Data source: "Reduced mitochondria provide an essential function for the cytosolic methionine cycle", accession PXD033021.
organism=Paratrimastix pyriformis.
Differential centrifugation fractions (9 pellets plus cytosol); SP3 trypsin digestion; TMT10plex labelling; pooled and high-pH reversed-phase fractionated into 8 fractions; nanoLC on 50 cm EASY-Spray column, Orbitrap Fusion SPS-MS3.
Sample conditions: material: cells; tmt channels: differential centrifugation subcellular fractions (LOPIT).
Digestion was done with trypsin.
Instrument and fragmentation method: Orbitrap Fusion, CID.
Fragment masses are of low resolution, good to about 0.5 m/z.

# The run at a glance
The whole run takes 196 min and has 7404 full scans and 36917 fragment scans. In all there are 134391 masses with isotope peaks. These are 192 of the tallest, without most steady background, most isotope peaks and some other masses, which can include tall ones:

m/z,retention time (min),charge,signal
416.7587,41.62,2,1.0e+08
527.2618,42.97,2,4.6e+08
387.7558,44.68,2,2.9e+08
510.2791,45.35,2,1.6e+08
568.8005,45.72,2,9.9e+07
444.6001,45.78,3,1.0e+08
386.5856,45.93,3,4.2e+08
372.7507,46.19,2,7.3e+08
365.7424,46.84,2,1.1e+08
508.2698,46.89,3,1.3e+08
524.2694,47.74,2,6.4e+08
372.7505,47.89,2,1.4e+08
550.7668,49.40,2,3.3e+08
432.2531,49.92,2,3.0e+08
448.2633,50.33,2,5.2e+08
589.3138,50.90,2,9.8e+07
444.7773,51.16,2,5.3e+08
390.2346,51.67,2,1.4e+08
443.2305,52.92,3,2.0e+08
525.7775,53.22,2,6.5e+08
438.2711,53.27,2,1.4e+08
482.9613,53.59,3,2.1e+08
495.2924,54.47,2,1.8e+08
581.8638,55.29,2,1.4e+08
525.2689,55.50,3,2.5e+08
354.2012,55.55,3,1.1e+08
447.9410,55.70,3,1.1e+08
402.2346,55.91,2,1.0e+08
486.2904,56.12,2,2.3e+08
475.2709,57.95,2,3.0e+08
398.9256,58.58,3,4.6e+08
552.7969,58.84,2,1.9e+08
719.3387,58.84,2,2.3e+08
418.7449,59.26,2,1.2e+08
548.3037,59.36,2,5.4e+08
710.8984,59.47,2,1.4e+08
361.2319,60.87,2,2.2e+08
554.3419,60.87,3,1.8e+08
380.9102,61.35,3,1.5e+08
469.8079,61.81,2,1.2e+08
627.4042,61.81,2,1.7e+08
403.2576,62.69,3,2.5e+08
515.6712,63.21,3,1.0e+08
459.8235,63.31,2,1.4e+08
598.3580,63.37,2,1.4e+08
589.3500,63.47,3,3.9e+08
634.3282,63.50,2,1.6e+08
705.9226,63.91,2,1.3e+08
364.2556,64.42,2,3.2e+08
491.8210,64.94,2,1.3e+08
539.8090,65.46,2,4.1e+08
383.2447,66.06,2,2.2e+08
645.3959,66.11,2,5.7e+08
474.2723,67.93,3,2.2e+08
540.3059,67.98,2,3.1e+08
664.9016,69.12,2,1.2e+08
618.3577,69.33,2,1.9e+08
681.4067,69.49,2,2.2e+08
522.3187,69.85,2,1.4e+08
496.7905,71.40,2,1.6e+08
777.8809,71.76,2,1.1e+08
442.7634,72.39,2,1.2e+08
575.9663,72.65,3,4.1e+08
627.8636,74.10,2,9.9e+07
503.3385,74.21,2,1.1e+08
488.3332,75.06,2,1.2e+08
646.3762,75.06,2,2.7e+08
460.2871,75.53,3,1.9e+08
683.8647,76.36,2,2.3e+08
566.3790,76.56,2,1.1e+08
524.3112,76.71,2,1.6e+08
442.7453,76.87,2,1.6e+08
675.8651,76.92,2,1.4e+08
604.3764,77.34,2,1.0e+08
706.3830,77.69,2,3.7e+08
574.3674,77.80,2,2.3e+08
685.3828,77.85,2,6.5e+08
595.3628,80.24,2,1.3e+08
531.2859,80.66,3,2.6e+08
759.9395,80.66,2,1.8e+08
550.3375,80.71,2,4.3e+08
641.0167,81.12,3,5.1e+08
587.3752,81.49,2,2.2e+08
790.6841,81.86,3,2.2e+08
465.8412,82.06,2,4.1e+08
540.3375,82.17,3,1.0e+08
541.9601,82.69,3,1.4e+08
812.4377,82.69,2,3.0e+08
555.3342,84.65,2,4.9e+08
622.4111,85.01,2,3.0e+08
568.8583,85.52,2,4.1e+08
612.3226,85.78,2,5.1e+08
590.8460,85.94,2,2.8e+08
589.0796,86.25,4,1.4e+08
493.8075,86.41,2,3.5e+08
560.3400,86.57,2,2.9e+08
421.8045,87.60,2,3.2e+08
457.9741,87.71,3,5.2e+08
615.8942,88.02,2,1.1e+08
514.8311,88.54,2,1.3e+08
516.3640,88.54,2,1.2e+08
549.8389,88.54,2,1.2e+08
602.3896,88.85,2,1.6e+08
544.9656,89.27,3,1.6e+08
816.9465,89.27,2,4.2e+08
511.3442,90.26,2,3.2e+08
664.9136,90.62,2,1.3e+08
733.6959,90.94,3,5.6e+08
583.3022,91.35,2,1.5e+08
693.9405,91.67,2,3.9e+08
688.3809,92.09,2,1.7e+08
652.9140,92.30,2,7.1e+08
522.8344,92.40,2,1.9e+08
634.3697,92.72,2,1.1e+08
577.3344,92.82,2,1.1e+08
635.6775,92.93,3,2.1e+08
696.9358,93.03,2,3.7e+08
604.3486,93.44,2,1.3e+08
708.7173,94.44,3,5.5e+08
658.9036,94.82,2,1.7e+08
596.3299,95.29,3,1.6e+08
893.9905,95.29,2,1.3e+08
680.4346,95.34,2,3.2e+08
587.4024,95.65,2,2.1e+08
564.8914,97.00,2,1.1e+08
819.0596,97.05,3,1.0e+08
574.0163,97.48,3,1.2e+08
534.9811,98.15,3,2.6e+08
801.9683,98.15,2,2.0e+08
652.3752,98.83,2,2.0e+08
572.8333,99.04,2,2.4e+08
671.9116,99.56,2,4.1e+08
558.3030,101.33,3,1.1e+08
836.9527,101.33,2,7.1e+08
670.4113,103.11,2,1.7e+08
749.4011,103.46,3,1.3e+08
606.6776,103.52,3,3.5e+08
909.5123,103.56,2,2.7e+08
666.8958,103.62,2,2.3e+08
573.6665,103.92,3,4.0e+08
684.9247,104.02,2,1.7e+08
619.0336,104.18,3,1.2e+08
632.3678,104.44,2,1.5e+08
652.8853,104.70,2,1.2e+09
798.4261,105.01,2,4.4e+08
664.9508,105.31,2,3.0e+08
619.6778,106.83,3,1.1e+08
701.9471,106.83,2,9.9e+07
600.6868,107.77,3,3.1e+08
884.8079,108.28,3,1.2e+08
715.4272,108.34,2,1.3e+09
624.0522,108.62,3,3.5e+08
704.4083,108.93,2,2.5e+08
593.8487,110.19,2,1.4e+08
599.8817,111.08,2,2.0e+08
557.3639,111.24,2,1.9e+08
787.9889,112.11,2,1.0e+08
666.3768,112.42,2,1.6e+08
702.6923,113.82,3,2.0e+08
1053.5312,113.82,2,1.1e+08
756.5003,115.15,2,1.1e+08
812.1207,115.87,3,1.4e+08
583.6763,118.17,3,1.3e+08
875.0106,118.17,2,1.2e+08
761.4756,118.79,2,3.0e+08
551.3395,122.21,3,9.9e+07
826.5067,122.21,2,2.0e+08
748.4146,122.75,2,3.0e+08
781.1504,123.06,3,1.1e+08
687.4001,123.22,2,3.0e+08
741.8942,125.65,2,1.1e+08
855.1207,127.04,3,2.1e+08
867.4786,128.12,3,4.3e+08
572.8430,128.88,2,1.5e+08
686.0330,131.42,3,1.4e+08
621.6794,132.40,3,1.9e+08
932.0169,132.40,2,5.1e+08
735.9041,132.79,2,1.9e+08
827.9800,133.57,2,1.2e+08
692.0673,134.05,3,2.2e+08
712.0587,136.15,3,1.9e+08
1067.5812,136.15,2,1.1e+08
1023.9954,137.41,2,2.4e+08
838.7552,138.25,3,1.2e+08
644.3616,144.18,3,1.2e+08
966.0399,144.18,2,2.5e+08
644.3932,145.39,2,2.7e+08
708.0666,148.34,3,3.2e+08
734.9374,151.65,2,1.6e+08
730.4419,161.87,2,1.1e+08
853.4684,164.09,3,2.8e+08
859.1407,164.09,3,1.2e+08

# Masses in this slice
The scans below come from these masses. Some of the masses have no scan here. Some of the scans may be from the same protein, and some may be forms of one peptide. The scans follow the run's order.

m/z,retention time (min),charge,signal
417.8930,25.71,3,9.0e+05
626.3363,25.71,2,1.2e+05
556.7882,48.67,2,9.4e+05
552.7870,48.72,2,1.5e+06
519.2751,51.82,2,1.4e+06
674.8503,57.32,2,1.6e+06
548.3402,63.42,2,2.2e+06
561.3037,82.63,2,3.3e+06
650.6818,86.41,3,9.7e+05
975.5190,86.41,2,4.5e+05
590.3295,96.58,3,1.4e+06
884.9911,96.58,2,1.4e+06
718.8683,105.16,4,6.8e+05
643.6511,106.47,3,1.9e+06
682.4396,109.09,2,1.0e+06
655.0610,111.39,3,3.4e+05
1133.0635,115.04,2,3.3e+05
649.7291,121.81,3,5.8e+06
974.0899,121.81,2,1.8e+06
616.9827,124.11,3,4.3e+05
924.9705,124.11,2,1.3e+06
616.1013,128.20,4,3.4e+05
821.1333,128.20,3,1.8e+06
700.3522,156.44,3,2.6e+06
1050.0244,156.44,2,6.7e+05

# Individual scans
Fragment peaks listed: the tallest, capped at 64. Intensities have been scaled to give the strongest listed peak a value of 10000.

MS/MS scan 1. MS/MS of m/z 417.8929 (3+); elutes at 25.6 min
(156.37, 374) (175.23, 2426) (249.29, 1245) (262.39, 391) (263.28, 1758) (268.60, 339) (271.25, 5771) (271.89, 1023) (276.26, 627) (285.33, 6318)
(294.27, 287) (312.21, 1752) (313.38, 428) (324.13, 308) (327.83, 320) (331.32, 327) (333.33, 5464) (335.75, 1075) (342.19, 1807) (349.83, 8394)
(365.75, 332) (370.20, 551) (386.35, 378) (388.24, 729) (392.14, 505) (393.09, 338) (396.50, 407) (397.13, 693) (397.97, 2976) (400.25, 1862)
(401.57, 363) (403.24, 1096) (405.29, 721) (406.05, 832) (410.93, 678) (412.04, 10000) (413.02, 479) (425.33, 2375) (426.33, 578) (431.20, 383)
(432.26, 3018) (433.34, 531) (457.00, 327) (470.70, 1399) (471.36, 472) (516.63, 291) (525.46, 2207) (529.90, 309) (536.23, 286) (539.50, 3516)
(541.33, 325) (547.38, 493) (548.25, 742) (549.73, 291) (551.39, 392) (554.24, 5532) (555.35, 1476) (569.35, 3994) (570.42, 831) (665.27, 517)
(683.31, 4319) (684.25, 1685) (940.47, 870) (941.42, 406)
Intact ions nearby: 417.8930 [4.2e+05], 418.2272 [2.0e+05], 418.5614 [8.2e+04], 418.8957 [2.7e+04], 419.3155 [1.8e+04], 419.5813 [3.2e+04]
Ions assigned: y1 at 175.23; b3++ at 285.33; y2-H2O at 294.27; y2 at 312.21; b1 at 331.32; y5-H2O++ at 333.33; y5++ at 342.19; b4++ at 349.83; y6++ at 410.93; parent-H2O+++ at 412.04; y3 at 425.33; y3 M+1 at 426.33; b2 at 432.26; b2 M+1 at 433.34; b6++ at 470.70; b7++ at 539.50; a3 at 541.33; b3-H2O at 551.39; y4 at 554.24; y4 M+1 at 555.35; b3 at 569.35; b3 M+1 at 570.42; y5 at 683.31; y5 M+1 at 684.25; b6 at 940.47; b6 M+1 at 941.42
Candidate: [TMT6plex]-TTHEELHR
Chance of being right: 99%
Other contenders: -

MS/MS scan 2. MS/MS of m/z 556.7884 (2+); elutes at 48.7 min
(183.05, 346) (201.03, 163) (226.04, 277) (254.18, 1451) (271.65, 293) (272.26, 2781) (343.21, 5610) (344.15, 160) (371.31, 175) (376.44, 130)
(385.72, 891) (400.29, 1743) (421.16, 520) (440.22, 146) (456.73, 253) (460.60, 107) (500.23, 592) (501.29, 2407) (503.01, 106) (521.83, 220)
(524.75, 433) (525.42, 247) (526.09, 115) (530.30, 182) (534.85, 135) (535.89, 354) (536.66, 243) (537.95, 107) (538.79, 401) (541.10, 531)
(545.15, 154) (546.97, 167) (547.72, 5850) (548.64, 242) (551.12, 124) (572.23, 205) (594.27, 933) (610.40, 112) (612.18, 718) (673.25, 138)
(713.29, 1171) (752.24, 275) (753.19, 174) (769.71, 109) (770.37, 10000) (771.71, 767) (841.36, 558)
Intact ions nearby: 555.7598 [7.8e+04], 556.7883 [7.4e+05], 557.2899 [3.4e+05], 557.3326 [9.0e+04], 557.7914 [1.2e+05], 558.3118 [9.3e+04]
Ions assigned: b2-H2O at 183.05; b3-H2O at 254.18; b3 at 272.26; b4 at 343.21; y7++ at 385.72; y3 at 400.29; y8++ at 421.16; y9++ at 456.73; y10++ at 500.23; y4 at 501.29; b6 at 541.10; parent-H2O++ at 547.72; y5 at 572.23; b7-H2O at 594.27; b7 at 612.18; b8 at 713.29; y7-H2O at 752.24; y7-H2O M+1 at 753.19; y7 at 770.37; y8 at 841.36
Candidate: [Acetyl]-ASAAPTATPQR
Chance of being right: 99%
Other contenders: -

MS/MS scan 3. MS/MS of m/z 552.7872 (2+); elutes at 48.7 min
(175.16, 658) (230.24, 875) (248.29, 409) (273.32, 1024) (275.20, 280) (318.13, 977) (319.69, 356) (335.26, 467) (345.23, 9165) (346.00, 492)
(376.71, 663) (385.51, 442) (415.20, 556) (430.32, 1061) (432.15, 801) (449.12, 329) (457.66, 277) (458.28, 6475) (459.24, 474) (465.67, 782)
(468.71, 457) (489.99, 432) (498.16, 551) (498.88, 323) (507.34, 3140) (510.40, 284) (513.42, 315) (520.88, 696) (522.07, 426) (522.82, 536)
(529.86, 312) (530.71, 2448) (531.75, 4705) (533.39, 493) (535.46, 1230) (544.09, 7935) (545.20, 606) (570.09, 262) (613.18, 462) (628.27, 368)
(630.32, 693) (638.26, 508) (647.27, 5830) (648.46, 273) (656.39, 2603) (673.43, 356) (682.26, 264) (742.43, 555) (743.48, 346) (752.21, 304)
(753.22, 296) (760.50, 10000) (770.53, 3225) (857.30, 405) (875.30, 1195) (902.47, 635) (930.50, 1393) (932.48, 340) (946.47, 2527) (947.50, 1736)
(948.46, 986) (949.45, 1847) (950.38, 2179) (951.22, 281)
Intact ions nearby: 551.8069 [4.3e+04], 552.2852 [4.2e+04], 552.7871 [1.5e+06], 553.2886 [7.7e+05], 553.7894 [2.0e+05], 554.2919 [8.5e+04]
Ions assigned: y1 at 175.16; y2-NH3 at 318.13; y2 at 335.26; b1 at 345.23; a2 at 430.32; y3-NH3 at 432.15; y3 at 449.12; b2 at 458.28; b2 M+1 at 459.24; parent-H2O++ at 544.09; y5-NH3 at 630.32; y5 at 647.27; y5 M+1 at 648.46; b4 at 656.39; y6 at 760.50; b5 at 770.53; a6 at 902.47; b6 at 930.50
Candidate: [TMT6plex]-DLPTNC[Carbamidomethyl]R
Chance of being right: 99%
Other contenders: -

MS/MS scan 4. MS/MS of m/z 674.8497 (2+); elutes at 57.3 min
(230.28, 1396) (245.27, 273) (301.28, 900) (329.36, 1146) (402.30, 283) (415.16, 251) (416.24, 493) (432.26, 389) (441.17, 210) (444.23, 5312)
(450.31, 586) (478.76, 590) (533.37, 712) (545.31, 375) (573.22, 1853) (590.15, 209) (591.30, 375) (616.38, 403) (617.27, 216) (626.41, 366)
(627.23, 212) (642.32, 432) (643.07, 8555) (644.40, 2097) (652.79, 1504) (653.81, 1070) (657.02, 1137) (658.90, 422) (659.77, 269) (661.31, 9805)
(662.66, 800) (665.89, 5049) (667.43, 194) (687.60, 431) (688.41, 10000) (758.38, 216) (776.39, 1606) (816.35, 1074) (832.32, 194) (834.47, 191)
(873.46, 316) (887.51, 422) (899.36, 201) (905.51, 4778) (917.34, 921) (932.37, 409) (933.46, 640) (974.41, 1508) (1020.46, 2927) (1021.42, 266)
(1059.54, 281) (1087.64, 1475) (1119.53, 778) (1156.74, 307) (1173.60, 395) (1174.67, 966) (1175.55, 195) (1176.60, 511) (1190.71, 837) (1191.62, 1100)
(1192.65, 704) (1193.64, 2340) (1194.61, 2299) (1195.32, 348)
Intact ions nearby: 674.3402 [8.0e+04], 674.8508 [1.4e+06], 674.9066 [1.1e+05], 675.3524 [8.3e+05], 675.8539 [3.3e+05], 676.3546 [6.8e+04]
Ions assigned: y2-NH3 at 245.27; a1 at 301.28; b1 at 329.36; y4-NH3 at 415.16; a2 at 416.24; y4 at 432.26; b2 at 444.23; y5 at 533.37; a3 at 545.31; b3 at 573.22; y6-NH3 at 644.40; y6 at 661.31; parent-H2O++ at 665.89; b4 at 688.41; y7-H2O at 758.38; y7 at 776.39; b5 at 816.35; y8-H2O at 887.51; b6-H2O at 899.36; y8 at 905.51; b6 at 917.34; b7 at 974.41; y9 at 1020.46; y9 M+1 at 1021.42; a8 at 1059.54; b8 at 1087.64; b9-H2O at 1156.74; b9 at 1174.67; b9 M+1 at 1175.55
Candidate: [TMT6plex]-VDEDQTGLSR
Chance of being right: 99%
Other contenders: -

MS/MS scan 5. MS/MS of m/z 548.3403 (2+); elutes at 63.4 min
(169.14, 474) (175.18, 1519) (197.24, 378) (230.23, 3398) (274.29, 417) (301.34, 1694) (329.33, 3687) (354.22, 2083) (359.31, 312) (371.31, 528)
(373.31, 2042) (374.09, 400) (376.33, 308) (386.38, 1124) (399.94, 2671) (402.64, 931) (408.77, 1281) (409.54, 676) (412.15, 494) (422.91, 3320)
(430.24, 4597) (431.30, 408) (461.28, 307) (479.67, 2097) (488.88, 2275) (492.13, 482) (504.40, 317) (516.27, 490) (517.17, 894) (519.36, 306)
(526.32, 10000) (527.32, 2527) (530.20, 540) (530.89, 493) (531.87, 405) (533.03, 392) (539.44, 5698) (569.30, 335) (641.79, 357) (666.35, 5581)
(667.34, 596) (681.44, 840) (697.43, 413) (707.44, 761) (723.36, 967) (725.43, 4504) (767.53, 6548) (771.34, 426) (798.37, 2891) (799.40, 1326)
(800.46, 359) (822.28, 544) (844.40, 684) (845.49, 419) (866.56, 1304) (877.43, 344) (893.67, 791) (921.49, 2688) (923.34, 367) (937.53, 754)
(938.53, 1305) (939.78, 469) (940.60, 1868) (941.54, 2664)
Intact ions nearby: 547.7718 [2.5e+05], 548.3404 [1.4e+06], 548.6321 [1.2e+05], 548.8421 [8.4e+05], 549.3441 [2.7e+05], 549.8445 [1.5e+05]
Ions assigned: y1 at 175.18; y2 at 274.29; a1 at 301.34; b1 at 329.33; y3-NH3 at 354.22; y3 at 371.31; b2 at 430.24; b2 M+1 at 431.30; b3 at 527.32; parent-H2O++ at 539.44; y5 at 569.30; y6 at 666.35; y6 M+1 at 667.34; a5 at 697.43; b5-H2O at 707.44; b5 at 725.43; y7 at 767.53; b7 at 921.49
Candidate: [TMT6plex]-VTPPTPVR
Chance of being right: 99%
Other contenders: -

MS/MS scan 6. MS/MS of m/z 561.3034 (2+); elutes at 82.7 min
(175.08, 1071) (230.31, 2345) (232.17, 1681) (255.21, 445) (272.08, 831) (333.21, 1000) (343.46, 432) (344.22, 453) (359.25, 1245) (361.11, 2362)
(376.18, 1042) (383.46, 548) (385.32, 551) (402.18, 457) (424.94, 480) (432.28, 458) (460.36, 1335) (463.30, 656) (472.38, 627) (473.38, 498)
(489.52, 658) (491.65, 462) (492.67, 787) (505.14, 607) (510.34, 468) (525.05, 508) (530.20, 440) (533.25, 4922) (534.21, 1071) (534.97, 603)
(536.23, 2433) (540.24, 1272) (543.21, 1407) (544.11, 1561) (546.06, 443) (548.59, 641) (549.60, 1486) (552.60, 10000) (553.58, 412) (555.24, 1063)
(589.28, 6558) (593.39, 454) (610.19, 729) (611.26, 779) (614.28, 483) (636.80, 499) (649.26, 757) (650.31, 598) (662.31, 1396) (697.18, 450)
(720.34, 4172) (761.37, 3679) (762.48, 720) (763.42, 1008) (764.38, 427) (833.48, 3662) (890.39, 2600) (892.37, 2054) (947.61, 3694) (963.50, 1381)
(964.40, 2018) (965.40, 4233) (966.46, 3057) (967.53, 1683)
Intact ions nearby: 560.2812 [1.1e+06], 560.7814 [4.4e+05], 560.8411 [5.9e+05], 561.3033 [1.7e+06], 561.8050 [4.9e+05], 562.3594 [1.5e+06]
Ions assigned: y1 at 175.08; y2-NH3 at 272.08; a1 at 333.21; b1 at 361.11; y3 at 402.18; a2 at 432.28; b2 at 460.36; y4 at 533.25; y4 M+1 at 534.21; parent-H2O++ at 552.60; b3 at 589.28; y5 at 662.31; b4 at 720.34; y6 at 761.37; y6 M+1 at 762.48; b5 at 833.48; b6 at 947.61
Candidate: [TMT6plex]-MVEMLNR
Chance of being right: 99%
Other contenders: -

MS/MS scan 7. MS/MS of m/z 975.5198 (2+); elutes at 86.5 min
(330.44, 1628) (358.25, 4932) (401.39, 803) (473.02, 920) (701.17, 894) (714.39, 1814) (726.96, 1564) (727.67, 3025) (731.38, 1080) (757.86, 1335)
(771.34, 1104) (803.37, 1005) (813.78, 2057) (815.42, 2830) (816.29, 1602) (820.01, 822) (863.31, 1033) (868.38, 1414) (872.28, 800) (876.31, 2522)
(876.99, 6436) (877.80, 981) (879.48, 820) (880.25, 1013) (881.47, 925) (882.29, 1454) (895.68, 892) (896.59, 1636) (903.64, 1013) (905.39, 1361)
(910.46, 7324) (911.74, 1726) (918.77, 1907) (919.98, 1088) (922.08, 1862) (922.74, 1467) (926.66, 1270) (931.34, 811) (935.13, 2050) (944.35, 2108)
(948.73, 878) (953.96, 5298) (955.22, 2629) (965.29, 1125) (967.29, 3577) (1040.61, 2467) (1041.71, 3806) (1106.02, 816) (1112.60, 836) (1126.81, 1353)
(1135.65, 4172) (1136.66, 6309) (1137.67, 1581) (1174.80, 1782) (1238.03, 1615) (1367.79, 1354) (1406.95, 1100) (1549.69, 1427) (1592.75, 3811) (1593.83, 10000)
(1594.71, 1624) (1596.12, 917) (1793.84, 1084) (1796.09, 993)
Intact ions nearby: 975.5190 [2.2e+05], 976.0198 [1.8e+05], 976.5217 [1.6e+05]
Ions assigned: b1 at 358.25; b4 at 714.39; b5 at 815.42; b5 M+1 at 816.29; y8 at 910.46; b8 at 1040.61; y11 at 1135.65; y13 at 1367.79; b13 at 1549.69; y15 at 1592.75
Candidate: [TMT6plex]-QPQMTPGAPPLTTPER
Chance of being right: 90%
Other contenders: -

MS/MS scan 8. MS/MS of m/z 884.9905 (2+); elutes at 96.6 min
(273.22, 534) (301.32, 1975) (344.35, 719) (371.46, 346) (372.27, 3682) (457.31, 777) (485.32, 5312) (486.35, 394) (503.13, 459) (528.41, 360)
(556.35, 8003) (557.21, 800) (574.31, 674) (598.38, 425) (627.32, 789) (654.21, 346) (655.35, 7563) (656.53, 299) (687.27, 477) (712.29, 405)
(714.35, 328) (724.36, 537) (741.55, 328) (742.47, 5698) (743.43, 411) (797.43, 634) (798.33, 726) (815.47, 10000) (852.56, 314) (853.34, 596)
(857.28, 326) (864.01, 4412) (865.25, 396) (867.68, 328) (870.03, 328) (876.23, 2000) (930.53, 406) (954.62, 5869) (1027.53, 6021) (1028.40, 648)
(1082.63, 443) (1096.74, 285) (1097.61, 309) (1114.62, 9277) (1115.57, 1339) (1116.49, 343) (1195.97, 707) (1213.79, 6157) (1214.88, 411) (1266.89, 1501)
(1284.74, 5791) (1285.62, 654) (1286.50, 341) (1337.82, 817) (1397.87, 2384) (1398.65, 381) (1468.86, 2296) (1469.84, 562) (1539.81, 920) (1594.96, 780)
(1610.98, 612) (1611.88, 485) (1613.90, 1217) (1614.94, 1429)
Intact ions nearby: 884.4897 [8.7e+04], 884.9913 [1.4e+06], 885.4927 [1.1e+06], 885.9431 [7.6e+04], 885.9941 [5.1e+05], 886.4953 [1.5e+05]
Ions assigned: a1 at 273.22; b1 at 301.32; a2 at 344.35; b2 at 372.27; b3 at 485.32; a4 at 528.41; b4 at 556.35; b4 M+1 at 557.21; y5 at 574.31; b5 at 655.35; b5 M+1 at 656.53; b6 at 742.47; b6 M+1 at 743.43; y7-H2O at 797.43; y7 at 815.47; parent-H2O++ at 876.23; y8 at 930.53; b8 at 954.62; y9 at 1027.53; y9 M+1 at 1028.40; b9 at 1082.63; y10-H2O at 1096.74; y10-NH3 at 1097.61; y10 at 1114.62; y10 M+1 at 1115.57; y11 at 1213.79; y11 M+1 at 1214.88; b11 at 1266.89; y12 at 1284.74; y12 M+1 at 1285.62; b12 at 1337.82; y13 at 1397.87; y14 at 1468.86; y14 M+1 at 1469.84; b14 at 1594.96
Candidate: [TMT6plex]-AALAVSPDQLAAQER
Chance of being right: 99%
Other contenders: -

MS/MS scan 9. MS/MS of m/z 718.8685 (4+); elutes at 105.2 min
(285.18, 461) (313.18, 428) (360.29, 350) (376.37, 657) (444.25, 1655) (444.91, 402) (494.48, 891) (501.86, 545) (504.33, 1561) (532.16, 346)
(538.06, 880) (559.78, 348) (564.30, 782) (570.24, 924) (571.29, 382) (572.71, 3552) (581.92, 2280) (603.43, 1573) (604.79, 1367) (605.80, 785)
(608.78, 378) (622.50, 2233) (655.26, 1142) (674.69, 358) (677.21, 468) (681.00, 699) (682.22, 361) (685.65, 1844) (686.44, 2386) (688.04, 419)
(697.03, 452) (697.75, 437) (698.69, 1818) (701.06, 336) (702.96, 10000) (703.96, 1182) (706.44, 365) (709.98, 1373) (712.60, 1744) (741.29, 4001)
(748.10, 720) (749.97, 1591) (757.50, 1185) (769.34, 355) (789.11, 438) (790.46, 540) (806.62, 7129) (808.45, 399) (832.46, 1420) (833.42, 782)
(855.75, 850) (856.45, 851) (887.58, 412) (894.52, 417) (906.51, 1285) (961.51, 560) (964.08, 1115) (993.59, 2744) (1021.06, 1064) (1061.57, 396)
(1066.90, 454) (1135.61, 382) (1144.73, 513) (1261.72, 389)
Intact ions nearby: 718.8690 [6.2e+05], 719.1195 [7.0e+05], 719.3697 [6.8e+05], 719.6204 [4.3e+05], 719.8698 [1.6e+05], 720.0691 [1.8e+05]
Ions assigned: y1 at 376.37; y5++ at 444.25; y6++ at 501.86; y2 at 504.33; y11+++ at 538.06; y7++ at 570.24; b8++ at 581.92; y3 at 603.43; y13+++ at 604.79; b10++ at 688.04; y10-H2O++ or y10-NH3++ at 741.29; y10++ at 749.97; b17+++ at 757.50; y11++ at 806.62; b5 at 832.46; b5 M+1 at 833.42; y12++ at 856.45; y5 at 887.58; y13++ at 906.51; y14++ at 964.08; b15++ at 993.59; y15++ at 1021.06; b7 at 1061.57; b17++ at 1135.61; b9 at 1261.72
Candidate: [TMT6plex]-DNIM[Oxidation]INDTVLQC[Carbamidomethyl]AHDFHVQK[TMT6plex]
Chance of being right: 99%
Other contenders: -

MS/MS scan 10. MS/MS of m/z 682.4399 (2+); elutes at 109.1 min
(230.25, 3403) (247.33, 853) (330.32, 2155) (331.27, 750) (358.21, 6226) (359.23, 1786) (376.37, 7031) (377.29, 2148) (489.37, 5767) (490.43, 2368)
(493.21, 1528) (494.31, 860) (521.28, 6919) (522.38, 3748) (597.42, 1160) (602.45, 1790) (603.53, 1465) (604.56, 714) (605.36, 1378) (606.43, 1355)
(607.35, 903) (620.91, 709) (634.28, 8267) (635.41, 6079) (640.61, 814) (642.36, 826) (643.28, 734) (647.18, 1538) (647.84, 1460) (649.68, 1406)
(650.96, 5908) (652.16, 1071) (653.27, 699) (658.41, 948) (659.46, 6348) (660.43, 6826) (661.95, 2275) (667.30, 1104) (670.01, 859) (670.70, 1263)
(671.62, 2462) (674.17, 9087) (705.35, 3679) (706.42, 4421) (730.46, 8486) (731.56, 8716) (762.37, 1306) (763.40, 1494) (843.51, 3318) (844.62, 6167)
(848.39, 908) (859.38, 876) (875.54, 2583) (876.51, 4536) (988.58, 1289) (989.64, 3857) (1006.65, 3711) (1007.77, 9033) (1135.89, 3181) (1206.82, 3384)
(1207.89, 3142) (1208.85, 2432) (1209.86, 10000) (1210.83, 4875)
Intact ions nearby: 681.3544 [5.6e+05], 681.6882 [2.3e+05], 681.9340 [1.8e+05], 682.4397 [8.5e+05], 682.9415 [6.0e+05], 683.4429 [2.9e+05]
Ions assigned: a1 or y4++ at 330.32; b1 at 358.21; y1 at 376.37; y1 M+1 at 377.29; y2 at 489.37; y2 M+1 at 490.43; y4-NH3 at 642.36; y4 at 659.46; b4 at 705.35; b6 at 875.54; b7 at 988.58; y7 at 1006.65
Candidate: [TMT6plex]-QLAYVAIK[TMT6plex]
Chance of being right: 75%
Other contenders: [TMT6plex]-QLYAVAIK[TMT6plex] (confidence 5%)

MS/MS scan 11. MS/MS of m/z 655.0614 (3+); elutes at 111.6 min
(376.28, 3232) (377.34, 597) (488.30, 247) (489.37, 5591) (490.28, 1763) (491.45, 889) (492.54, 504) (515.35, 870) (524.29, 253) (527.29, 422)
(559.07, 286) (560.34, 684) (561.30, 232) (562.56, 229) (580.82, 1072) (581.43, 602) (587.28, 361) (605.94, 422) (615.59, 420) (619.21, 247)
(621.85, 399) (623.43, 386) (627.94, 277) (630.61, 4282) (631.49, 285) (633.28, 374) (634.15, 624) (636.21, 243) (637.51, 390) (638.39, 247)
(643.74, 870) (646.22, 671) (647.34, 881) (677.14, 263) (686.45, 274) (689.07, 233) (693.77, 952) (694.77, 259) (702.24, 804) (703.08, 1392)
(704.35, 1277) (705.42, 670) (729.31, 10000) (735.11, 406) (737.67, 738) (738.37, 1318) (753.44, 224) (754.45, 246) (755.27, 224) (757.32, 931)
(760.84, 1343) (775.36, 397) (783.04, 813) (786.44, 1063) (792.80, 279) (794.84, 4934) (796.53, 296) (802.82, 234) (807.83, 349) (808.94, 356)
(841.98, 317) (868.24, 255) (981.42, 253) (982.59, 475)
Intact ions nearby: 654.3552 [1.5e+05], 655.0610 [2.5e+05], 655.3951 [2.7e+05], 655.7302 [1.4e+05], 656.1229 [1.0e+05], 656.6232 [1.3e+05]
Ions assigned: y1 at 376.28; y1 M+1 at 377.34; y2 at 489.37; y2 M+1 at 490.28; b9-H2O++ at 515.35; y3 at 560.34; y3 M+1 at 561.30; b10++ at 580.82; b11++ at 630.61; y4 at 647.34; b13++ at 702.24; y5 at 704.35; y5 M+1 at 705.42; b14++ at 738.37; b5-H2O at 757.32; b5 at 775.36; y6-NH3 at 786.44; b15++ at 794.84
Candidate: [TMT6plex]-VVM[Oxidation]VTGGTGLVGSAIK[TMT6plex]
Chance of being right: 90%
Other contenders: -

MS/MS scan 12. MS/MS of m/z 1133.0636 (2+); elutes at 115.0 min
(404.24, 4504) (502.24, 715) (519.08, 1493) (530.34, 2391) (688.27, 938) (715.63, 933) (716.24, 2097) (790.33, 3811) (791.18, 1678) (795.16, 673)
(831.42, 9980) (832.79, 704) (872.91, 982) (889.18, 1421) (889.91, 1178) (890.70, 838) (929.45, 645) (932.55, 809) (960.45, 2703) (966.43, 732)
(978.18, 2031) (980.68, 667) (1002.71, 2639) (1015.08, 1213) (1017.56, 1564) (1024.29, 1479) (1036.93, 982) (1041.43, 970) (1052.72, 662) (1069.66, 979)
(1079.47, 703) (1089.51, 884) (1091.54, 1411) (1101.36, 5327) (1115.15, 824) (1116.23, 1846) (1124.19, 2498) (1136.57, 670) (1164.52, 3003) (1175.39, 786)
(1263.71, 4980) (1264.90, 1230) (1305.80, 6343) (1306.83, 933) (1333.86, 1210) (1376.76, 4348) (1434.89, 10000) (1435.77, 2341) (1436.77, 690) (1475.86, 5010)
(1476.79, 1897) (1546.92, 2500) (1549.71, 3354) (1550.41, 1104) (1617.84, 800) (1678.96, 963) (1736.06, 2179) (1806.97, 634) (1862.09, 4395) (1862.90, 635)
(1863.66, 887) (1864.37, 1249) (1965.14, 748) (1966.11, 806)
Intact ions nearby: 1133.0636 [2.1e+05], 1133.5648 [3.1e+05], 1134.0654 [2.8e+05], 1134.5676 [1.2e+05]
Ions assigned: y4 at 404.24; y5 at 519.08; b4 at 530.34; a6 at 688.27; b6 at 716.24; y8 at 790.33; y8 M+1 at 791.18; b7 at 831.42; a8 or y19++ at 932.55; b8 at 960.45; y10 at 1002.71; b9 at 1017.56; y11 at 1101.36; parent-H2O++ at 1124.19; a10 at 1136.57; b10 at 1164.52; b11 at 1263.71; b11 M+1 at 1264.90; y13 at 1305.80; y13 M+1 at 1306.83; b12 at 1376.76; y14 at 1434.89; y14 M+1 at 1435.77; b13 at 1475.86; b13 M+1 at 1476.79; b14 at 1546.92; y15 at 1549.71; b15 at 1617.84; y16 at 1678.96; y17 at 1736.06; y18 at 1806.97; b17 at 1862.09; b17 M+1 at 1862.90; y20 at 1965.14; y20 M+1 at 1966.11
Candidate: [TMT6plex]-ATGAGEDEGFVLVAAEDSAAR
Chance of being right: 99%
Other contenders: -

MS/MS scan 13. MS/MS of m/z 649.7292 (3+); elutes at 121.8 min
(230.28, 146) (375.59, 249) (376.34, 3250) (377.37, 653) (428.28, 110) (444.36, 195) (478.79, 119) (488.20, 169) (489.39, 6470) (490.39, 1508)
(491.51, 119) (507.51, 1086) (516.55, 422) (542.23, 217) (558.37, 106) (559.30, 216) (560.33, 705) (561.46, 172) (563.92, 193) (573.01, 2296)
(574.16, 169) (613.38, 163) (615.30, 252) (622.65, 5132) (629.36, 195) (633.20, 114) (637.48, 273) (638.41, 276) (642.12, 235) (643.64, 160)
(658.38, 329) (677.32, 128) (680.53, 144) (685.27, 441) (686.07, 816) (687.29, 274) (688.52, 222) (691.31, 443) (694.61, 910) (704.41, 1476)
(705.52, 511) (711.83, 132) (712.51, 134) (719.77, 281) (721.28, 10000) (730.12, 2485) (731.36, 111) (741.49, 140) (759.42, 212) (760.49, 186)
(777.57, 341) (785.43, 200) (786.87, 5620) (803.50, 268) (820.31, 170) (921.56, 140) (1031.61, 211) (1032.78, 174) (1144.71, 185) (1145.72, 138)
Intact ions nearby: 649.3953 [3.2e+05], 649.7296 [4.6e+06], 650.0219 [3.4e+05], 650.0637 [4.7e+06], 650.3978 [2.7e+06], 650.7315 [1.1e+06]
Compared with scan 11, this peptide measures about 16.00 Da lighter. Shared peaks include that scan's y1, y2, y3 and y5. Moved by the same mass, divided by the ion's charge: that scan's b5 to 759.42, b10++ to 573.01, b11++ to 622.65, b13++ to 694.61, b14++ to 730.12.
Ions assigned: y1 at 376.34; y1 M+1 at 377.37; y2 at 489.39; y2 M+1 at 490.39; b9-H2O++ at 507.51; b9++ at 516.55; b3 at 559.30; y3 at 560.33; y3 M+1 at 561.46; b10++ at 573.01; b11++ at 622.65; b4 at 658.38; b13-H2O++ at 685.27; y13-H2O++ or b13-NH3++ at 686.07; b13++ at 694.61; y5 at 704.41; y5 M+1 at 705.52; b14++ at 730.12; b5 at 759.42; b15-H2O++ at 777.57; y6-H2O at 785.43; b15++ at 786.87; y6 at 803.50; b9 at 1031.61; b9 M+1 at 1032.78
Candidate: [TMT6plex]-VVMVTGGTGLVGSAIK[TMT6plex]
Chance of being right: 99%
Other contenders: -

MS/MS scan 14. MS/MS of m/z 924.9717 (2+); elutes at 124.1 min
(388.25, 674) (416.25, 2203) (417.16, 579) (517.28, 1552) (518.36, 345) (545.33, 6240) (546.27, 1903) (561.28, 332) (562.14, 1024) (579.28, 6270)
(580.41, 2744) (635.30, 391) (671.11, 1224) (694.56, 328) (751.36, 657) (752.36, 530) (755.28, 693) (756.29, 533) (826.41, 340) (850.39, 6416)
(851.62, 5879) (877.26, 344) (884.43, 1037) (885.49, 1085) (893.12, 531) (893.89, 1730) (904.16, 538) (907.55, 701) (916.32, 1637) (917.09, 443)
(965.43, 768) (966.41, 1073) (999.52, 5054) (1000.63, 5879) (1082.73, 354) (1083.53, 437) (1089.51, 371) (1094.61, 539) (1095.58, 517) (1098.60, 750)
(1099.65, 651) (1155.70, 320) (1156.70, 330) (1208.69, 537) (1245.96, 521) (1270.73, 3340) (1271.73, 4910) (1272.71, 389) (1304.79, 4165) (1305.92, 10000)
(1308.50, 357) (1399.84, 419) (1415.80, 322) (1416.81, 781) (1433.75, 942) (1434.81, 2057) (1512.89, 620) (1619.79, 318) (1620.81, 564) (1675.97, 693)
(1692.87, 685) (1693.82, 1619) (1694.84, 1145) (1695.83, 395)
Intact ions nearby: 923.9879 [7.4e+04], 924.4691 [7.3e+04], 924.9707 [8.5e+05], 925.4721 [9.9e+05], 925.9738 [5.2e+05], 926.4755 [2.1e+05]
Ions assigned: a1 at 388.25; b1 at 416.25; b1 M+1 at 417.16; a2 at 517.28; b2 at 545.33; b2 M+1 at 546.27; y4-H2O at 561.28; y4-NH3 at 562.14; y4 at 579.28; y4 M+1 at 580.41; y5 at 694.56; y6 at 751.36; b4 at 755.28; y7 at 850.39; b5 at 884.43; parent-H2O++ at 916.32; y8 at 965.43; b6 at 999.52; y9 at 1094.61; b7 at 1098.60; b7 M+1 at 1099.65; b8 at 1155.70; b9 at 1270.73; y11 at 1304.79; y12-H2O at 1415.80; y12-NH3 at 1416.81; y12 at 1433.75
Candidate: [TMT6plex]-WEPIEDVGDQIYR
Chance of being right: 99%
Other contenders: -

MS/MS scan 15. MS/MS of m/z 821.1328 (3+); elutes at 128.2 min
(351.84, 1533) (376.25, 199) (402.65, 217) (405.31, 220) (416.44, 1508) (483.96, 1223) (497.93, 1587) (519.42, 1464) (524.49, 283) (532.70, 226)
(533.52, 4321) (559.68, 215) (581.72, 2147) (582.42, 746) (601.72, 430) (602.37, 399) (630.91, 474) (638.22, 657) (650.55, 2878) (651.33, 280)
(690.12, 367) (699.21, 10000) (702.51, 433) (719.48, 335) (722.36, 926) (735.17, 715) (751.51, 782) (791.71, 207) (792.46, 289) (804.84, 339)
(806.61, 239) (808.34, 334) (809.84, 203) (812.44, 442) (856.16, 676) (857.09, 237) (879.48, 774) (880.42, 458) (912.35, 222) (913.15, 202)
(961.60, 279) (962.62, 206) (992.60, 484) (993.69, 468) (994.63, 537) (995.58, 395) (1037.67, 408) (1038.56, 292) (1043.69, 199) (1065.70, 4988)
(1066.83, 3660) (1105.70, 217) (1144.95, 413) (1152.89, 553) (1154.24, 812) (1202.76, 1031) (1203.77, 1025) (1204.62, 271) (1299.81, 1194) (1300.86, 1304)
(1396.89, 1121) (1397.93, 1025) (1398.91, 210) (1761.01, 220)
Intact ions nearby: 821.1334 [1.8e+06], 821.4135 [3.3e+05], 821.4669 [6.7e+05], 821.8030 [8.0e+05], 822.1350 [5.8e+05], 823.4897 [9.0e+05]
Ions assigned: b2++ at 351.84; b3++ at 416.44; b4++ at 497.93; y4-H2O at 519.42; b5++ at 533.52; b6++ at 581.72; y11++ at 650.55; y12-H2O++ at 690.12; y12++ at 699.21; b2 at 702.51; y6 at 751.51; b11++ at 856.16; y7 at 879.48; y7 M+1 at 880.42; y8 at 992.60; b4 at 994.63; b4 M+1 at 995.58; a5 at 1037.67; b5 at 1065.70; b5 M+1 at 1066.83; y9 at 1105.70; y10 at 1202.76; y11 at 1299.81; y12 at 1396.89; y12 M+1 at 1397.93
Candidate: [TMT6plex]-K[TMT6plex]DEYAPPPLLQLTTNFR
Chance of being right: 99%
Other contenders: -

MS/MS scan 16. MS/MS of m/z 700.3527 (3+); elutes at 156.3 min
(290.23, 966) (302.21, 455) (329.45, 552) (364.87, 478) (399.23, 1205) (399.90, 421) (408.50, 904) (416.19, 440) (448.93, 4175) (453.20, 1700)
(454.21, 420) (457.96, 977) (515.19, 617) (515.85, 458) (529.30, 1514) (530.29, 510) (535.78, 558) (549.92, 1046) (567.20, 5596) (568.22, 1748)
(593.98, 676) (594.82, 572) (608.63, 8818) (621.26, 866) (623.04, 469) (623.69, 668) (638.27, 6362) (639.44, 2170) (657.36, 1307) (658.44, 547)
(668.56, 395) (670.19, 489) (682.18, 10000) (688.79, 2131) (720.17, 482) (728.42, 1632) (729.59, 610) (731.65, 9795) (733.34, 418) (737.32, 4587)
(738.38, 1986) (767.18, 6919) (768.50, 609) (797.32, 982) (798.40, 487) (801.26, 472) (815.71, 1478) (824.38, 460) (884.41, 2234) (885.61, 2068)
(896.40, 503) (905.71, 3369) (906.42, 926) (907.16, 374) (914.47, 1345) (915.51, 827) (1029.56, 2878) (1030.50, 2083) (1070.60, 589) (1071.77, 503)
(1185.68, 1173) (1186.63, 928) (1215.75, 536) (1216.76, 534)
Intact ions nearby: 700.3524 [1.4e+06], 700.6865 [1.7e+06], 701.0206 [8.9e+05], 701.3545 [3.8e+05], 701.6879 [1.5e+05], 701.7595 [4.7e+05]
Ions assigned: y2 at 290.23; b2 at 416.19; y3 at 453.20; y3 M+1 at 454.21; b7++ at 457.96; b8++ at 515.19; b3 at 529.30; b3 M+1 at 530.29; y8++ at 535.78; y4 at 567.20; y4 M+1 at 568.22; b9++ at 608.63; y5-NH3 at 621.26; y5 at 638.27; y5 M+1 at 639.44; b4 at 657.36; b4 M+1 at 658.44; b10++ at 682.18; b5 at 728.42; b5 M+1 at 729.59; b11++ at 731.65; y6 at 737.32; y6 M+1 at 738.38; b12++ at 767.18; b6-H2O at 797.32; y7 at 884.41; b14++ at 905.71; b7 at 914.47; b7 M+1 at 915.51; b8 at 1029.56; b8 M+1 at 1030.50; y8 at 1070.60; y8 M+1 at 1071.77; b9 at 1215.75
Candidate: [TMT6plex]-DAIQASVDWFVANYDR
Chance of being right: 99%
Other contenders: -

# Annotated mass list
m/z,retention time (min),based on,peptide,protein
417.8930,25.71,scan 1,[TMT6plex]-TTHEELHR,Divalent Anion:Na+ Symporter (A0ABQ8UK20)
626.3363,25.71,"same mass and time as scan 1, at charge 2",[TMT6plex]-TTHEELHR,Divalent Anion:Na+ Symporter (A0ABQ8UK20)
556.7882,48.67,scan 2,[Acetyl]-ASAAPTATPQR,GDP-L-fucose synthase (A0ABQ8U7X3)
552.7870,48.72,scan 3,[TMT6plex]-DLPTNC[Carbamidomethyl]R,Divalent Anion:Na+ Symporter (A0ABQ8UK20)
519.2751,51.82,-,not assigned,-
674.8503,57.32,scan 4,[TMT6plex]-VDEDQTGLSR,Lupus brain antigen (A0ABQ8UKL9)
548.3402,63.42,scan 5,[TMT6plex]-VTPPTPVR,Lupus brain antigen (A0ABQ8UKL9)
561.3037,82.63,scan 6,[TMT6plex]-MVEMLNR,GDP-L-fucose synthase (A0ABQ8U7X3)
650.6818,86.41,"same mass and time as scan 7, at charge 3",[TMT6plex]-QPQMTPGAPPLTTPER,Lupus brain antigen (A0ABQ8UKL9)
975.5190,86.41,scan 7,[TMT6plex]-QPQMTPGAPPLTTPER,Lupus brain antigen (A0ABQ8UKL9)
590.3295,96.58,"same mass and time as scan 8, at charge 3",[TMT6plex]-AALAVSPDQLAAQER,Lupus brain antigen (A0ABQ8UKL9)
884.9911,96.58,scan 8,[TMT6plex]-AALAVSPDQLAAQER,Lupus brain antigen (A0ABQ8UKL9)
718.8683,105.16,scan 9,[TMT6plex]-DNIM[Oxidation]INDTVLQC[Carbamidomethyl]AHDFHVQK[TMT6plex],GDP-L-fucose synthase (A0ABQ8U7X3)
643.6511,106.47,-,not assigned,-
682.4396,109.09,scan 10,[TMT6plex]-QLAYVAIK[TMT6plex] (uncertain),"Divalent Anion:Na+ Symporter (A0ABQ8UK20), if the peptide is right"
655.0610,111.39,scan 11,[TMT6plex]-VVM[Oxidation]VTGGTGLVGSAIK[TMT6plex],GDP-L-fucose synthase (A0ABQ8U7X3)
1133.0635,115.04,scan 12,[TMT6plex]-ATGAGEDEGFVLVAAEDSAAR,Lupus brain antigen (A0ABQ8UKL9)
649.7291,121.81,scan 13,[TMT6plex]-VVMVTGGTGLVGSAIK[TMT6plex],GDP-L-fucose synthase (A0ABQ8U7X3)
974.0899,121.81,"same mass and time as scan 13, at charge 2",[TMT6plex]-VVMVTGGTGLVGSAIK[TMT6plex],GDP-L-fucose synthase (A0ABQ8U7X3)
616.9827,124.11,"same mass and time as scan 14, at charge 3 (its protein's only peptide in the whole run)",[TMT6plex]-WEPIEDVGDQIYR,Protein HGH1 homolog (A0ABQ8UNR0) (rests on one peptide)
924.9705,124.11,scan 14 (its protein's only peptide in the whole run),[TMT6plex]-WEPIEDVGDQIYR,Protein HGH1 homolog (A0ABQ8UNR0) (rests on one peptide)
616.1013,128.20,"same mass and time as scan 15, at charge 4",[TMT6plex]-K[TMT6plex]DEYAPPPLLQLTTNFR,Lupus brain antigen (A0ABQ8UKL9)
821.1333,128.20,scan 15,[TMT6plex]-K[TMT6plex]DEYAPPPLLQLTTNFR,Lupus brain antigen (A0ABQ8UKL9)
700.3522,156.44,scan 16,[TMT6plex]-DAIQASVDWFVANYDR,GDP-L-fucose synthase (A0ABQ8U7X3)
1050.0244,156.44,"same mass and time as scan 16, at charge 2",[TMT6plex]-DAIQASVDWFVANYDR,GDP-L-fucose synthase (A0ABQ8U7X3)

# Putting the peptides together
- Scans 1 and 3: 2 peptides of Divalent Anion:Na+ Symporter (PAPYR_5273, A0ABQ8UK20). These scans cover residues 225-232 and 543-549 of its 1033 residues. Scan 10 may belong here too.
- Scans 2, 6, 9, 11, 13 and 16: 5 peptides of GDP-L-fucose synthase (PAPYR_10347, A0ABQ8U7X3). These scans cover residues 2-28, 93-112, 153-159 and 307-322 of its 325 residues.
- Scans 4, 5, 7, 8, 12 and 15: 6 peptides of Lupus brain antigen (PAPYR_5021, A0ABQ8UKL9). These scans cover residues 617-626, 1202-1218, 1557-1572, 2686-2693, 2716-2736 and 2806-2820 of its 2858 residues.